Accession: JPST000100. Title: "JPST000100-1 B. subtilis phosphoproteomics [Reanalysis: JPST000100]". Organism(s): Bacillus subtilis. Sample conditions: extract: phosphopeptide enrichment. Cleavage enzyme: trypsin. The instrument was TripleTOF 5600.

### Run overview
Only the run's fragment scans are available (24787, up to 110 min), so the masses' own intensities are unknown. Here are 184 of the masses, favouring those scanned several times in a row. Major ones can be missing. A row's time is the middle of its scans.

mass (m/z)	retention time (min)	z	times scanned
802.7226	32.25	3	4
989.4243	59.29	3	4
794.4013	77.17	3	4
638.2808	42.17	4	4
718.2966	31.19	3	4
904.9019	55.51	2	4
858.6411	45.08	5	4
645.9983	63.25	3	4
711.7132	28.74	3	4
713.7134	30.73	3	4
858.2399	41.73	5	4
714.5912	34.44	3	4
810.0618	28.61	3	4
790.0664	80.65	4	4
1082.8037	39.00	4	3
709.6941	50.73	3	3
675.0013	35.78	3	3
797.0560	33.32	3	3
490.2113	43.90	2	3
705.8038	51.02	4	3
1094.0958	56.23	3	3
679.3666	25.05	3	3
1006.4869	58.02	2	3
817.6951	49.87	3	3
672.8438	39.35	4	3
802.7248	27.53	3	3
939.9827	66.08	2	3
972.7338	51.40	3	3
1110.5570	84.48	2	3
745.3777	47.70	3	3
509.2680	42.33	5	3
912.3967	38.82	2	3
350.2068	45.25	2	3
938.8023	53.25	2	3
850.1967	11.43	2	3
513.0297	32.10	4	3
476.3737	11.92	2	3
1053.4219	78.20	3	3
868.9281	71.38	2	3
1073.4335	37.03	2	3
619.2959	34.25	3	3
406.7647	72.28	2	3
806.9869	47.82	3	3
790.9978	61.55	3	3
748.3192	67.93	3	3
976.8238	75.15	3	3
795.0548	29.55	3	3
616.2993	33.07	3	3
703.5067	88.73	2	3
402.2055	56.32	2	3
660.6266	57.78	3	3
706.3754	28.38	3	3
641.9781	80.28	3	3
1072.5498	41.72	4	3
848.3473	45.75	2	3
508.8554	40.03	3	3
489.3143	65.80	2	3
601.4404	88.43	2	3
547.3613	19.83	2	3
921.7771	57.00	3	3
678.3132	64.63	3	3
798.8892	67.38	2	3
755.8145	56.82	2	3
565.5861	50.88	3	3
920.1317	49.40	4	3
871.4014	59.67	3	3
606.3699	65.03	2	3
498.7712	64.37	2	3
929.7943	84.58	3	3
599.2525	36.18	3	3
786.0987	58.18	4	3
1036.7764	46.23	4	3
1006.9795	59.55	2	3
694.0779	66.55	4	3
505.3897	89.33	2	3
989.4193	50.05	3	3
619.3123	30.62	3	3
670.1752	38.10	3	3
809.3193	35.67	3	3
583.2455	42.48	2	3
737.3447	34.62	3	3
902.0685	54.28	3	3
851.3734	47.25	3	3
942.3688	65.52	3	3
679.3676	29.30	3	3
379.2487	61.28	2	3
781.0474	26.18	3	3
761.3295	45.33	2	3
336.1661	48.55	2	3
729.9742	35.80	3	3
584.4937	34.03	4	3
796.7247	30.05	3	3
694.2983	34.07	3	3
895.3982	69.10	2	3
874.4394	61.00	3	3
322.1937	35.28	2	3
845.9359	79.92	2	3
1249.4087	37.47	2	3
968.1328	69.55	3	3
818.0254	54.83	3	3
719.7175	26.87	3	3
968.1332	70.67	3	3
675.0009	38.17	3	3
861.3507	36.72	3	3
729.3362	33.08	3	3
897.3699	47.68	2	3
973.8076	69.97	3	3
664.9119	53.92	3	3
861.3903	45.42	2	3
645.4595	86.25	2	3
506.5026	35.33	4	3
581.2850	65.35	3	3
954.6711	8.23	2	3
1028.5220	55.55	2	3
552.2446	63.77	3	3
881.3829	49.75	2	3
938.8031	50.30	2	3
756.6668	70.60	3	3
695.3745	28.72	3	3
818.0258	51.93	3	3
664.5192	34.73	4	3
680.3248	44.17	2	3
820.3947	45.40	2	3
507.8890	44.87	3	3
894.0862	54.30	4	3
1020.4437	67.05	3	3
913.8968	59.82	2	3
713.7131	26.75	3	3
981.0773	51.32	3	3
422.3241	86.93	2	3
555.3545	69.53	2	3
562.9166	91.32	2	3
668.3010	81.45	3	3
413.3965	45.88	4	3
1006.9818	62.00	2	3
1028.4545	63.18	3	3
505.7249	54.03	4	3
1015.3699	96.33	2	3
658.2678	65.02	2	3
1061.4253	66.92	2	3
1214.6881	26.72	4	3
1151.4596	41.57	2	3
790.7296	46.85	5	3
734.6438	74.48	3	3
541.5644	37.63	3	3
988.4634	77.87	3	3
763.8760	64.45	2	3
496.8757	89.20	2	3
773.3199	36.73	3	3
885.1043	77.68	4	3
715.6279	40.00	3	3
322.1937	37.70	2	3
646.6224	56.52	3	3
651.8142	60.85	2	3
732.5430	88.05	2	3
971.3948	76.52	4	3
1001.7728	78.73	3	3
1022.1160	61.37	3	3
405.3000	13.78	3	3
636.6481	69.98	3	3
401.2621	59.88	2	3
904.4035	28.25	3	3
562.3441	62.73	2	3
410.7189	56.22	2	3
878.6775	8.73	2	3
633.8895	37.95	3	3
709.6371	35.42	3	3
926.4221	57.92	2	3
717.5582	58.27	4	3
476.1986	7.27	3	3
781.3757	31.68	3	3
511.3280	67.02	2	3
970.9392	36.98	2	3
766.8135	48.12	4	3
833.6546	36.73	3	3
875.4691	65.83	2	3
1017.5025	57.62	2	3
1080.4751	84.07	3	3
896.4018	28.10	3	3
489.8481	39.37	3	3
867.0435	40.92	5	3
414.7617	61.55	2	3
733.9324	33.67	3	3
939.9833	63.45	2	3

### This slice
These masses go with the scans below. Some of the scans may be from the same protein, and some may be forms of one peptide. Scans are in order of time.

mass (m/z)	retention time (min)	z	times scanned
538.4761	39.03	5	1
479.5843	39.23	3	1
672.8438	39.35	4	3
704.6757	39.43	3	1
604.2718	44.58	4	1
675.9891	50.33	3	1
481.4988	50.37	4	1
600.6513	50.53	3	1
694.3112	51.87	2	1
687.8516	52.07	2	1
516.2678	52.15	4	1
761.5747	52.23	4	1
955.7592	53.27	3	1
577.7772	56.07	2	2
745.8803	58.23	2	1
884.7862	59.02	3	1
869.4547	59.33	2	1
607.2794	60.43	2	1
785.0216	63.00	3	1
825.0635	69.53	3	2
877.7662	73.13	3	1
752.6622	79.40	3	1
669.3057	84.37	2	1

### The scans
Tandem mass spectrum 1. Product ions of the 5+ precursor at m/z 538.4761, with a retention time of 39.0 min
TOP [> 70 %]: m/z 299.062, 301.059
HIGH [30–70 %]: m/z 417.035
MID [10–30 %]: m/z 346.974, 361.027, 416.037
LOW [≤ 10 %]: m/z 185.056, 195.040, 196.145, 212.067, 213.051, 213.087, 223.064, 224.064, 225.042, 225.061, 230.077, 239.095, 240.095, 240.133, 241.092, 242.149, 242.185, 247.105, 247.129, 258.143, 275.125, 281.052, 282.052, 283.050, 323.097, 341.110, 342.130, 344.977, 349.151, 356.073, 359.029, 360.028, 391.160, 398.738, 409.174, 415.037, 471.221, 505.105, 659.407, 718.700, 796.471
Assigned peaks:
* 659.41 = y6
* 796.47 = y7 +H
* 398.74 = y7++
* 230.08 = b2 +DN
* 471.22 = b4 +QL
* 258.14 = y2-NH3
* 212.07 = b2-H2O
* 213.05 = b2-NH3
* 341.11 = b3-NH3
Putative peptide: DNQLLKPDEPGHHHHHHGTLLQK [60%]

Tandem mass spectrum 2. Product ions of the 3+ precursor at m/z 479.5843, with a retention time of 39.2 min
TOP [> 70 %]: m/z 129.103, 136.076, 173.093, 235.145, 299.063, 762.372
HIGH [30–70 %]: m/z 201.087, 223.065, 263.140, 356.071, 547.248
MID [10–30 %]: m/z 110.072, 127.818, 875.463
Assigned peaks:
* 547.25 = y5
* 762.37 = y7 +SK
* 875.46 = y8 +L
* 201.09 = b2 +AE
* 173.09 = a2
* 235.15 = internal VY-CO
* 263.14 = internal VY
* 136.08 = Y immonium
Putative peptide: AEVYVLSKEEGGR [90%]

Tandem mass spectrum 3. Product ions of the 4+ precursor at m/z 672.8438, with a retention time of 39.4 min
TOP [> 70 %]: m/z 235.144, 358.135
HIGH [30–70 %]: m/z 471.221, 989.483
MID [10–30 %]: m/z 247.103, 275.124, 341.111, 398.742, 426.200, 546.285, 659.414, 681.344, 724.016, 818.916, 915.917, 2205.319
Assigned peaks:
* 659.41 = y6
* 398.74 = y7++ +H
* 358.14 = b3 +DNQ
* 471.22 = b4 +L
* 341.11 = b3-NH3
Putative peptide: DNQLLKPDEPGHHHHHHGTLLQK [60%]

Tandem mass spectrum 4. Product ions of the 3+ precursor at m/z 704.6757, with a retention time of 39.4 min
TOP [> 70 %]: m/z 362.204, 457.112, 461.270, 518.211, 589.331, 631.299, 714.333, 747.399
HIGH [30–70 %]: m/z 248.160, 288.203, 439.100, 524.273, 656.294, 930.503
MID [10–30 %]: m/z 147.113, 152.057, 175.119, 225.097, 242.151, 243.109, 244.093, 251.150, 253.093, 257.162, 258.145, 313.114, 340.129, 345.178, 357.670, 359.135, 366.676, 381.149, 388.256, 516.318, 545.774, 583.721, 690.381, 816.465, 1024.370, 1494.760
Assigned peaks:
* 147.11 = y1 +K
* 388.26 = y3 +LQ
* 516.32 = y5 +GA
* 690.38 = y7 +SS
* 747.40 = y8 +G
* 253.09 = b2 +DH
* 381.15 = b3 +Q
* 518.21 = b4 +H
* 631.30 = b5 +I
* 366.68 = b6++ +T
* 257.16 = y2-H2O
* 258.15 = y2-NH3
* 714.33 = b6-H2O
* 357.67 = b6-H2O++
* 225.10 = a2
* 242.15 = internal GAL
Putative peptide: DHQHITIQDNYGSSGALQK [99%]

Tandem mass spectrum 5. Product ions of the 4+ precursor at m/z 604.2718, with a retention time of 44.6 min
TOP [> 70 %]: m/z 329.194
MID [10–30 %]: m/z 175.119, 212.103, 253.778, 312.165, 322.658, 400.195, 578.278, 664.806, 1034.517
Assigned peaks:
* 175.12 = y1 +R
* 329.19 = y3 +GP
* 578.28 = y10++
* 400.20 = b3 +DQR
* 322.66 = b5++ +FP
* 312.17 = y3-NH3
* 212.10 = internal PN
Putative peptide: DQRFPNAEEGDGRSFYTDGPR [90%]

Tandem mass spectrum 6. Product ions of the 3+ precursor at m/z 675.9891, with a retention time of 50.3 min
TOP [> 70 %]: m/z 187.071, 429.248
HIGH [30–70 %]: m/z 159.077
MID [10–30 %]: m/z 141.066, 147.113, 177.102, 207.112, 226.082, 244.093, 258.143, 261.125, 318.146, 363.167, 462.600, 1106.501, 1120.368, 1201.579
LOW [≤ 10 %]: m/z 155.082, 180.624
Assigned peaks:
* 147.11 = y1 +K
* 429.25 = y4 +PGQ
* 1201.58 = y11
* 187.07 = b2 +GE
* 244.09 = b3 +G
* 258.14 = y2-NH3
* 226.08 = b3-H2O
* 159.08 = a2
* 155.08 = internal PG
Putative peptide: GEGFTSFVSEGDRVEPGQK [90%]

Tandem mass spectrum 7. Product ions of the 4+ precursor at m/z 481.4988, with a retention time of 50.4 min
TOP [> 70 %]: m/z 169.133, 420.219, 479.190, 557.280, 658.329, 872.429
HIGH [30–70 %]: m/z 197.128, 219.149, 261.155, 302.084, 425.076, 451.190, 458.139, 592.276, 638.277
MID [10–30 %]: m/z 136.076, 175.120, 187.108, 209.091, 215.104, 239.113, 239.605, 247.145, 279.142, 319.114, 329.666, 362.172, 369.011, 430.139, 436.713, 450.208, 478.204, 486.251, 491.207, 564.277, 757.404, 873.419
Assigned peaks:
* 175.12 = y1 +R
* 420.22 = y4 +STG
* 557.28 = y5 +H
* 279.14 = y5++
* 658.33 = y6 +T
* 329.67 = y6++
* 757.40 = y7 +V
* 872.43 = y8 +D
* 436.71 = y8++
* 486.25 = y9++ +V
* 478.20 = b4-H2O
* 479.19 = b4-NH3
* 239.61 = b4-H2O++
* 592.28 = b5-NH3
* 169.13 = internal PV-CO
* 187.11 = internal VD-CO
* 197.13 = internal PV
* 215.10 = internal VD
* 219.15 = internal VF-CO
* 239.11 = internal TH
* 247.15 = internal VF
* 362.17 = internal FVD
Putative peptide: QETHLPVFVDVTHSTGR [90%]

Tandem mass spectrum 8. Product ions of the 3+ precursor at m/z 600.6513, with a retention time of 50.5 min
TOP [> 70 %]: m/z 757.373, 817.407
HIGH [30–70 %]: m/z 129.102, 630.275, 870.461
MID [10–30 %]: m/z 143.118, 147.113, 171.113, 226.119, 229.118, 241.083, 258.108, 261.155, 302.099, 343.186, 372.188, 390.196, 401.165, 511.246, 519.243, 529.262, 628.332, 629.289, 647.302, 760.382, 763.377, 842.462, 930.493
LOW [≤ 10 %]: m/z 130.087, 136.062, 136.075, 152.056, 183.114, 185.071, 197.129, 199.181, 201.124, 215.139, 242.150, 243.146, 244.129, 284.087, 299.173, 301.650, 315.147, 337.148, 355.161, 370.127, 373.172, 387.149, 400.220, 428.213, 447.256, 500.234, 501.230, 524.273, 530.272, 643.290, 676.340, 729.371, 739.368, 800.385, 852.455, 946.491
Assigned peaks:
* 147.11 = y1 +K
* 261.16 = y2 +N
* 390.20 = y3 +E
* 519.24 = y4 +E
* 647.30 = y5 +Q
* 760.38 = y6 +L
* 817.41 = y7 +G
* 930.49 = y8 +I
* 400.22 = b4
* 529.26 = b5 +E
* 628.33 = b6 +V
* 757.37 = b7 +E
* 870.46 = b8 +I
* 129.10 = y1-H2O
* 130.09 = y1-NH3
* 243.15 = y2-H2O
* 244.13 = y2-NH3
* 372.19 = y3-H2O
* 373.17 = y3-NH3
* 501.23 = y4-H2O
* 629.29 = y5-H2O
* 630.28 = y5-NH3
* 315.15 = y5-H2O++
* 800.39 = y7-NH3
* 739.37 = b7-H2O
* 852.46 = b8-H2O
* 842.46 = a8
* 143.12 = internal IG-CO
* 171.11 = internal IG
* 201.12 = internal EV-CO
* 229.12 = internal EV
* 242.15 = internal LQ
* 258.11 = internal QE
* 284.09 = internal GDE-H2O
* 299.17 = internal GLQ
* 302.10 = internal GDE
* 387.15 = internal QEE
* 401.17 = internal VGDE
* 428.21 = internal GLQE
* 500.23 = internal LQEE
Putative peptide: KVGDEVEIIGLQEENK [99%]

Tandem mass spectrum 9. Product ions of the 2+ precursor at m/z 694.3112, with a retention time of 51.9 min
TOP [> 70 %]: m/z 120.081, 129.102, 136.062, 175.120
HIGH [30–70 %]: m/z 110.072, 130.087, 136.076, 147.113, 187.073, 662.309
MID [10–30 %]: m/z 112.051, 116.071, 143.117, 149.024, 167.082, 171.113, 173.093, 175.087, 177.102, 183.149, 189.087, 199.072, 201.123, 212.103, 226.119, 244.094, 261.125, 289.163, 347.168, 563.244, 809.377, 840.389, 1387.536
Compared with scan 6, the neutral mass is about 638.34 Da lighter. Recurring here: scan 6's b2 and b3. Shifted by that mass: that scan's y11 to 563.24 (y5 here).
Assigned peaks:
* 175.12 = y1 +R
* 347.17 = y3 +GD
* 563.24 = y5 +SE
* 662.31 = y6 +V
* 809.38 = y7 +F
* 187.07 = b2 +GE
* 244.09 = b3 +G
* 120.08 = F immonium
Putative peptide: GEGFTSFVSEGDR [99%]

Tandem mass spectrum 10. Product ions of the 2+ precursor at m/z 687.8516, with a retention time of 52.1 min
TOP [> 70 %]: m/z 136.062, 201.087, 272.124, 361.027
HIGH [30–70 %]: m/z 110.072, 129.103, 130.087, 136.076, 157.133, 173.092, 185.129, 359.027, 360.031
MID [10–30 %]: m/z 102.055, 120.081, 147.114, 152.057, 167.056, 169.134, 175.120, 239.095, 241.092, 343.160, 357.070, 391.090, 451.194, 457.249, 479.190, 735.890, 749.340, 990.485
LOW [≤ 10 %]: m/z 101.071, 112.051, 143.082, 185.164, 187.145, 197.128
Assigned peaks:
* 147.11 = y1 +K
* 749.34 = y6
* 990.49 = y9 +AAV
* 201.09 = b2 +AE
* 272.12 = b3 +A
* 129.10 = y1-H2O
* 130.09 = y1-NH3
* 173.09 = a2
* 391.09 = internal C(cam)DD
* 102.06 = E immonium
Putative peptide: AEAIAAVC(cam)DDVLK [90%]

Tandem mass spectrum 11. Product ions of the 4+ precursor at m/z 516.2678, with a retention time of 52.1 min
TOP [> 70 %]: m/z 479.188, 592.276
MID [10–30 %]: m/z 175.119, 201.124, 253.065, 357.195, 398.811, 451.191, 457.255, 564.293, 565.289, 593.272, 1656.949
Assigned peaks:
* 175.12 = y1 +R
* 357.20 = y6++
* 457.26 = y8++ +VT
* 564.29 = y10++ +VD
* 479.19 = b4
* 592.28 = b5 +L
* 451.19 = a4
* 201.12 = internal VT
Putative peptide: (pyro)-QETHLPVFVDVTHSTGRR [90%]

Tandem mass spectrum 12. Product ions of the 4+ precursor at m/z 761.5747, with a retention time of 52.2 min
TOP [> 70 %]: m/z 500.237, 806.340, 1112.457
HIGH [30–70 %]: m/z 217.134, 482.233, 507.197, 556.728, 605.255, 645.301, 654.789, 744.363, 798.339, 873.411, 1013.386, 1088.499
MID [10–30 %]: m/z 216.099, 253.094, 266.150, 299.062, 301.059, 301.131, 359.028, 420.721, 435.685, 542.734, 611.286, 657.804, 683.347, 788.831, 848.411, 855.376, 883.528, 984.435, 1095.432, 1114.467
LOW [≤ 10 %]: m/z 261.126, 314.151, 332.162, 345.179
Assigned peaks:
* 1013.39 = b9
* 507.20 = b9++
* 1112.46 = b10 +V
* 556.73 = b10++
* 605.26 = b11++ +P
* 654.79 = b12++ +V
* 806.34 = b15++ +STD
* 345.18 = y4-H3PO4
* 482.23 = y5-H3PO4
* 645.30 = y6-H3PO4
* 744.36 = y7-H3PO4
* 873.41 = y8-H3PO4
* 1088.50 = y10-H3PO4
* 1095.43 = b10-NH3
* 216.10 = internal SQ
* 253.09 = internal HD
* 301.13 = internal YH
* 314.15 = internal PFS-H2O
* 332.16 = internal PFS
* 500.24 = internal PVSTD
Putative peptide: GAEHDNHHDVPVSTDPFSQEVYHGISS(ph) picked at isotope +2 [70%] / GAEHDNHHDVPVSTDPFSQEVYHGIS(ph)S picked at isotope +2 [20%]
The doubt is over which residue is modified.

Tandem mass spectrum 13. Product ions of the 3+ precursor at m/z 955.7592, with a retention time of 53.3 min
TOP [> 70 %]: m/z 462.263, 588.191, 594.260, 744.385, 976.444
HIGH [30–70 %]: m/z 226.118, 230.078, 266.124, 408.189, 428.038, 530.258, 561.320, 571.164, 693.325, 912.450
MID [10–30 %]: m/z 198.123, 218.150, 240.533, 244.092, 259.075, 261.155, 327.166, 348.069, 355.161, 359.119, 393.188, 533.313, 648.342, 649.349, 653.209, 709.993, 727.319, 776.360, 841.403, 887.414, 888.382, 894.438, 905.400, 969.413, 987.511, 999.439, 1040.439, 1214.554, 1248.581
Assigned peaks:
* 261.16 = y2 +NK
* 408.19 = y3 +M(ox)
* 594.26 = y5 +GE
* 693.33 = y6 +V
* 969.41 = y8 +EM(ox)
* 1040.44 = y9 +A
* 230.08 = b2 +DN
* 588.19 = b5 +DNE
* 530.26 = y5-CH4SO
* 776.36 = y7-CH4SO
* 905.40 = y8-CH4SO
* 976.44 = y9-CH4SO
* 571.16 = b5-NH3
* 359.12 = internal DNE
Putative peptide: DNDNEVPVHQVSYTNLAEM(ox)VGEM(ox)NK [90%]

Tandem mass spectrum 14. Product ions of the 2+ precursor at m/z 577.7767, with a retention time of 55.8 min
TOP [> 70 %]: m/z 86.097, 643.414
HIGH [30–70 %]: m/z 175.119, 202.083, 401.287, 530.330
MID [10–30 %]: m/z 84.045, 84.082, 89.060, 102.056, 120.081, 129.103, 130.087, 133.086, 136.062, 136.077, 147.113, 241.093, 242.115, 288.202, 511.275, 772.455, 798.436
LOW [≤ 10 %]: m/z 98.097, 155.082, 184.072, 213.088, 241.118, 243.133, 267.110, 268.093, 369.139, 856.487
Assigned peaks:
* 175.12 = y1 +R
* 288.20 = y2 +L
* 401.29 = y3 +L
* 530.33 = y4 +E
* 643.41 = y5 +L
* 772.46 = y6 +E
* 202.08 = b2 +SN
* 184.07 = b2-H2O
* 243.13 = internal EL
* 84.05 = E-H2O immonium
* 86.10 = L/I immonium
* 102.06 = E immonium
Putative peptide: SNT(ph)ELELLR [65%] / S(ph)NTELELLR [35%]
The doubt is over which residue is modified.

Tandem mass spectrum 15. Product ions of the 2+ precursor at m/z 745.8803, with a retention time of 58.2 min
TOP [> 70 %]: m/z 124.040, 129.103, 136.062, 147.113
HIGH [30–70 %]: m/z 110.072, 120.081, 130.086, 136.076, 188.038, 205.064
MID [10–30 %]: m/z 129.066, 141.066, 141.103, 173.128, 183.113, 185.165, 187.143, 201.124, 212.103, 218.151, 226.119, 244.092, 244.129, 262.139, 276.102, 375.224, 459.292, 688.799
Assigned peaks:
* 147.11 = y1 +K
* 218.15 = y2 +A
* 459.29 = y4 +LQ
* 205.06 = b2 +GM(ox)
* 276.10 = b3 +A
* 129.10 = y1-H2O
* 130.09 = y1-NH3
* 201.12 = y2-NH3
* 141.07 = b2-CH4SO
* 212.10 = b3-CH4SO
Putative peptide: GM(ox)ADQDITAILQAK [85%]

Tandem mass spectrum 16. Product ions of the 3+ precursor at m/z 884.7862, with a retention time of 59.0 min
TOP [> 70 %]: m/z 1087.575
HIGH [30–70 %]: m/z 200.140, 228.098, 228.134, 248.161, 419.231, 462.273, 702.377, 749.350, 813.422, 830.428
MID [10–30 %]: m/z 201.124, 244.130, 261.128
Assigned peaks:
* 702.38 = y6
* 830.43 = y7 +Q
* 1087.58 = y10 +GTV
* 228.13 = b2 +NL
* 813.42 = y7-NH3
* 200.14 = a2
* 201.12 = internal TV
* 419.23 = internal VYGV
Putative peptide: NLQNTDHPNIVYGVGTVQEEVGLR [60%]

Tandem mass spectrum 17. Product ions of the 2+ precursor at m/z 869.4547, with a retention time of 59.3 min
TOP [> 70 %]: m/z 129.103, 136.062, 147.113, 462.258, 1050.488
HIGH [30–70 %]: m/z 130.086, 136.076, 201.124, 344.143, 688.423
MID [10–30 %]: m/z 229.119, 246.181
Assigned peaks:
* 147.11 = y1 +K
* 246.18 = y2 +V
* 462.26 = y4 +SE
* 688.42 = y6 +LI
* 229.12 = b2 +LD
* 344.14 = b3 +D
* 1050.49 = b10
* 129.10 = y1-H2O
* 130.09 = y1-NH3
* 201.12 = a2
Putative peptide: LDDIGHNGLDLISEVK [90%]

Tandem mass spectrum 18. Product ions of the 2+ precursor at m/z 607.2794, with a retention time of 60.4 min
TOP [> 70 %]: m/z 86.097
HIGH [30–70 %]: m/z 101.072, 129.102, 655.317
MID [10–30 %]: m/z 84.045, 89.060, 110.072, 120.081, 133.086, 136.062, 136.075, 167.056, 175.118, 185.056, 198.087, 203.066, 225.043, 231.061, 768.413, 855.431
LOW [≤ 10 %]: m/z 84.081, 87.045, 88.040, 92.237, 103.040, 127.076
Assigned peaks:
* 175.12 = y1 +R
* 655.32 = y5
* 768.41 = y6 +L
* 855.43 = y7 +S
* 231.06 = b2 +DD
* 88.04 = a1
* 203.07 = a2
* 84.05 = E-H2O immonium
* 86.10 = L/I immonium
* 101.07 = Q immonium
* 120.08 = F immonium
Putative peptide: DDQSLGEFFR [99%]

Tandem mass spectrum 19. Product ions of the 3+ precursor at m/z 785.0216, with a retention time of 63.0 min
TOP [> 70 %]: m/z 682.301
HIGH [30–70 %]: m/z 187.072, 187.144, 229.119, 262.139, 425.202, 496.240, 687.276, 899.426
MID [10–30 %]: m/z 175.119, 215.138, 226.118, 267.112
Assigned peaks:
* 262.14 = y2 +DK
* 425.20 = y3 +Y
* 496.24 = y4 +A
* 682.30 = y6 +GE
* 267.11 = b2 +EH
* 687.28 = b6
* 899.43 = b8 +VI
* 187.07 = internal GE
* 187.14 = internal TL-CO
* 215.14 = internal TL
* 229.12 = internal EV
Putative peptide: EHGSFEVIGETLDDAAGEAYDK [90%]

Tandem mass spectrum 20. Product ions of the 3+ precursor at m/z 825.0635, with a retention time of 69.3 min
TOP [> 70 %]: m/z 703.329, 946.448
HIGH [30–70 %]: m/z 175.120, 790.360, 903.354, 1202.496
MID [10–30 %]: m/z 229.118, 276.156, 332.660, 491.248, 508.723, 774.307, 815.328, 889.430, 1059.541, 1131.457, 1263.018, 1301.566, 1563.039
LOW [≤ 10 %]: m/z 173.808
Assigned peaks:
* 276.16 = y2 +EK
* 491.25 = y4 +SQ
* 703.33 = y6 +PD
* 790.36 = y7 +S
* 889.43 = y8 +V
* 946.45 = y9 +G
* 1059.54 = y10 +I
* 774.31 = b7
* 903.35 = b8 +E
* 508.72 = b9++ +L
* 1131.46 = b10 +D
* 1202.50 = b11 +A
* 1301.57 = b12 +V
* 229.12 = internal LD
Putative peptide: DSHESFAELDAVIIGVSPDSQEK [99%]

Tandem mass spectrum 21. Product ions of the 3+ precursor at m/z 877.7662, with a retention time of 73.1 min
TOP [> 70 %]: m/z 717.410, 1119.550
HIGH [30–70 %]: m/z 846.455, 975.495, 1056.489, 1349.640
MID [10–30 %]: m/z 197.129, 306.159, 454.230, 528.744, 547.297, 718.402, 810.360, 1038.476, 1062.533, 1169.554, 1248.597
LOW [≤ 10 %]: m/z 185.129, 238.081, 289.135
Assigned peaks:
* 306.16 = y2 +MR
* 547.30 = y4 +QI
* 717.41 = y6 +GL
* 846.46 = y7 +E
* 975.50 = y8 +E
* 1062.53 = y9 +S
* 1119.55 = y10 +G
* 1248.60 = y11 +E
* 1349.64 = y12 +T
* 1056.49 = b10
* 1169.55 = b11 +I
* 289.14 = y2-NH3
* 810.36 = b8-H2O
* 1038.48 = b10-H2O
* 454.23 = internal PINE
Putative peptide: TPINEDGTVEIITEGSEEGLQIMR [90%]

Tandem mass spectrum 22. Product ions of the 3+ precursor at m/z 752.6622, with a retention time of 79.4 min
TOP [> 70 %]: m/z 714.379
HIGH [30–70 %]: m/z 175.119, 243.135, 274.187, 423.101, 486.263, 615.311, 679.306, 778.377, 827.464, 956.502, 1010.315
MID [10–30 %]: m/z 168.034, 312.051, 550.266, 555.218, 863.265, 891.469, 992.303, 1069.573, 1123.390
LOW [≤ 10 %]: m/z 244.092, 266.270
Assigned peaks:
* 175.12 = y1 +R
* 274.19 = y2 +V
* 550.27 = y4 +M(ox)E
* 679.31 = y5 +E
* 778.38 = y6 +V
* 891.47 = y7 +L
* 423.10 = b3 +C(cam)DM(ox)
* 1010.32 = b8
* 1123.39 = b9 +L
* 615.31 = y5-CH4SO
* 714.38 = y6-CH4SO
* 827.46 = y7-CH4SO
* 956.50 = y8-CH4SO
* 863.27 = b7-H2O
* 992.30 = b8-H2O
* 243.14 = internal EL
Putative peptide: C(cam)DM(ox)VDDEELLELVEM(ox)EVR [99%]

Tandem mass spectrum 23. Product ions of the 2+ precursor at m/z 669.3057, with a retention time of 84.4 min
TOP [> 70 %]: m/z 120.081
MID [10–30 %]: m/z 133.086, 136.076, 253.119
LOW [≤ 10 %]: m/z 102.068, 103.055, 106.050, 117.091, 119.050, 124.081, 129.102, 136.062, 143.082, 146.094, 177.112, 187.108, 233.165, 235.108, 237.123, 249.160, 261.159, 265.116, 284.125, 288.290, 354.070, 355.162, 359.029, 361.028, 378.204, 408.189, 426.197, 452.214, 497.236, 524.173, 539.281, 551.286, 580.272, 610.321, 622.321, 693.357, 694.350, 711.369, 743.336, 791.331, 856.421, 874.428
Assigned peaks:
* 106.05 = y1 +S
* 253.12 = y2 +F
* 143.08 = b2 +AA
* 524.17 = b5 +VS(ph)D
* 235.11 = y2-H2O
* 426.20 = b5-H3PO4
* 497.24 = b6-H3PO4
* 610.32 = b7-H3PO4
* 711.37 = b8-H3PO4
* 791.33 = b8-H2O
* 874.43 = b9-H3PO4
* 233.17 = internal LF-CO
* 237.12 = internal TY-CO
* 261.16 = internal LF
* 265.12 = internal TY
* 354.07 = internal S(ph)DA
* 378.20 = internal LTY
* 120.08 = F immonium
* 136.08 = Y immonium
Putative peptide: AAVS(ph)DALTYLFS [99%]

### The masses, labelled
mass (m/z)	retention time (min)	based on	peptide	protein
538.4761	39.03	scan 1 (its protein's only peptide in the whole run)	DNQLLKPDEPGHHHHHHGTLLQK (uncertain)	ycgR, if the peptide is right (rests on one peptide)
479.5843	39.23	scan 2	AEVYVLSKEEGGR	tuf
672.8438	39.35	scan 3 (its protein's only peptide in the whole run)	DNQLLKPDEPGHHHHHHGTLLQK (uncertain)	ycgR, if the peptide is right (rests on one peptide)
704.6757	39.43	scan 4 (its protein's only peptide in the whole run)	DHQHITIQDNYGSSGALQK	yvgL (rests on one peptide)
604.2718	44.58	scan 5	DQRFPNAEEGDGRSFYTDGPR	treA
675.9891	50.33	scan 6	GEGFTSFVSEGDRVEPGQK	ptsG
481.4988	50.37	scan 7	QETHLPVFVDVTHSTGR	aroA
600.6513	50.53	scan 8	KVGDEVEIIGLQEENK	tuf
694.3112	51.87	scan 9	GEGFTSFVSEGDR	ptsG
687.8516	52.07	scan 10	AEAIAAVC(cam)DDVLK	fumC
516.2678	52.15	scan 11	(pyro)-QETHLPVFVDVTHSTGRR	aroA
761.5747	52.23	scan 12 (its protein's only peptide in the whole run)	GAEHDNHHDVPVSTDPFSQEVYHGISS(ph) picked at isotope +2 (site uncertain)	cydA (rests on one peptide)
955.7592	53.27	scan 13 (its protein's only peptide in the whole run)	DNDNEVPVHQVSYTNLAEM(ox)VGEM(ox)NK	yvyC (rests on one peptide)
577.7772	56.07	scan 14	SNT(ph)ELELLR (site uncertain)	aroA
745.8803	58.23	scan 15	GM(ox)ADQDITAILQAK	treA
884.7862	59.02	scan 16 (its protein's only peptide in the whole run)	NLQNTDHPNIVYGVGTVQEEVGLR (uncertain)	ysdC, if the peptide is right (rests on one peptide)
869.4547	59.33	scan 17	LDDIGHNGLDLISEVK	tal
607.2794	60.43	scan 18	DDQSLGEFFR	cgoX
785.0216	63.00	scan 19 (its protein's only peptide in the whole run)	EHGSFEVIGETLDDAAGEAYDK	tsaD (rests on one peptide)
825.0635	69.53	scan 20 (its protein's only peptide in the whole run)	DSHESFAELDAVIIGVSPDSQEK	ygaF (rests on one peptide)
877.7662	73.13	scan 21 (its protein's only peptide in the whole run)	TPINEDGTVEIITEGSEEGLQIMR	thrS (rests on one peptide)
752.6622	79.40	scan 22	C(cam)DM(ox)VDDEELLELVEM(ox)EVR	tuf
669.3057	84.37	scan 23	AAVS(ph)DALTYLFS	cgoX

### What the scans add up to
- Scans 2, 8 and 22: 3 peptides of Elongation factor Tu (tuf, P33166). These scans cover residues 139-156, 239-254 and 309-321 of its 396 residues.
- Scans 5 and 15: 2 peptides of Trehalose-6-phosphate hydrolase (treA, P39795). These scans cover residues 211-231 and 399-412 of its 561 residues.
- Scans 6 and 9: 2 peptides of PTS system glucose-specific EIICBA component (ptsG, P20166). These scans cover residues 630-648 of its 699 residues.
- Scans 7, 11 and 14: 3 peptides of Protein AroA(G) (aroA, P39912). These scans cover residues 2-10 and 284-301 of its 358 residues.
- Scans 18 and 23: 2 peptides of Coproporphyrinogen III oxidase (cgoX, P32397). These scans cover residues 148-157 and 459-470 of its 470 residues.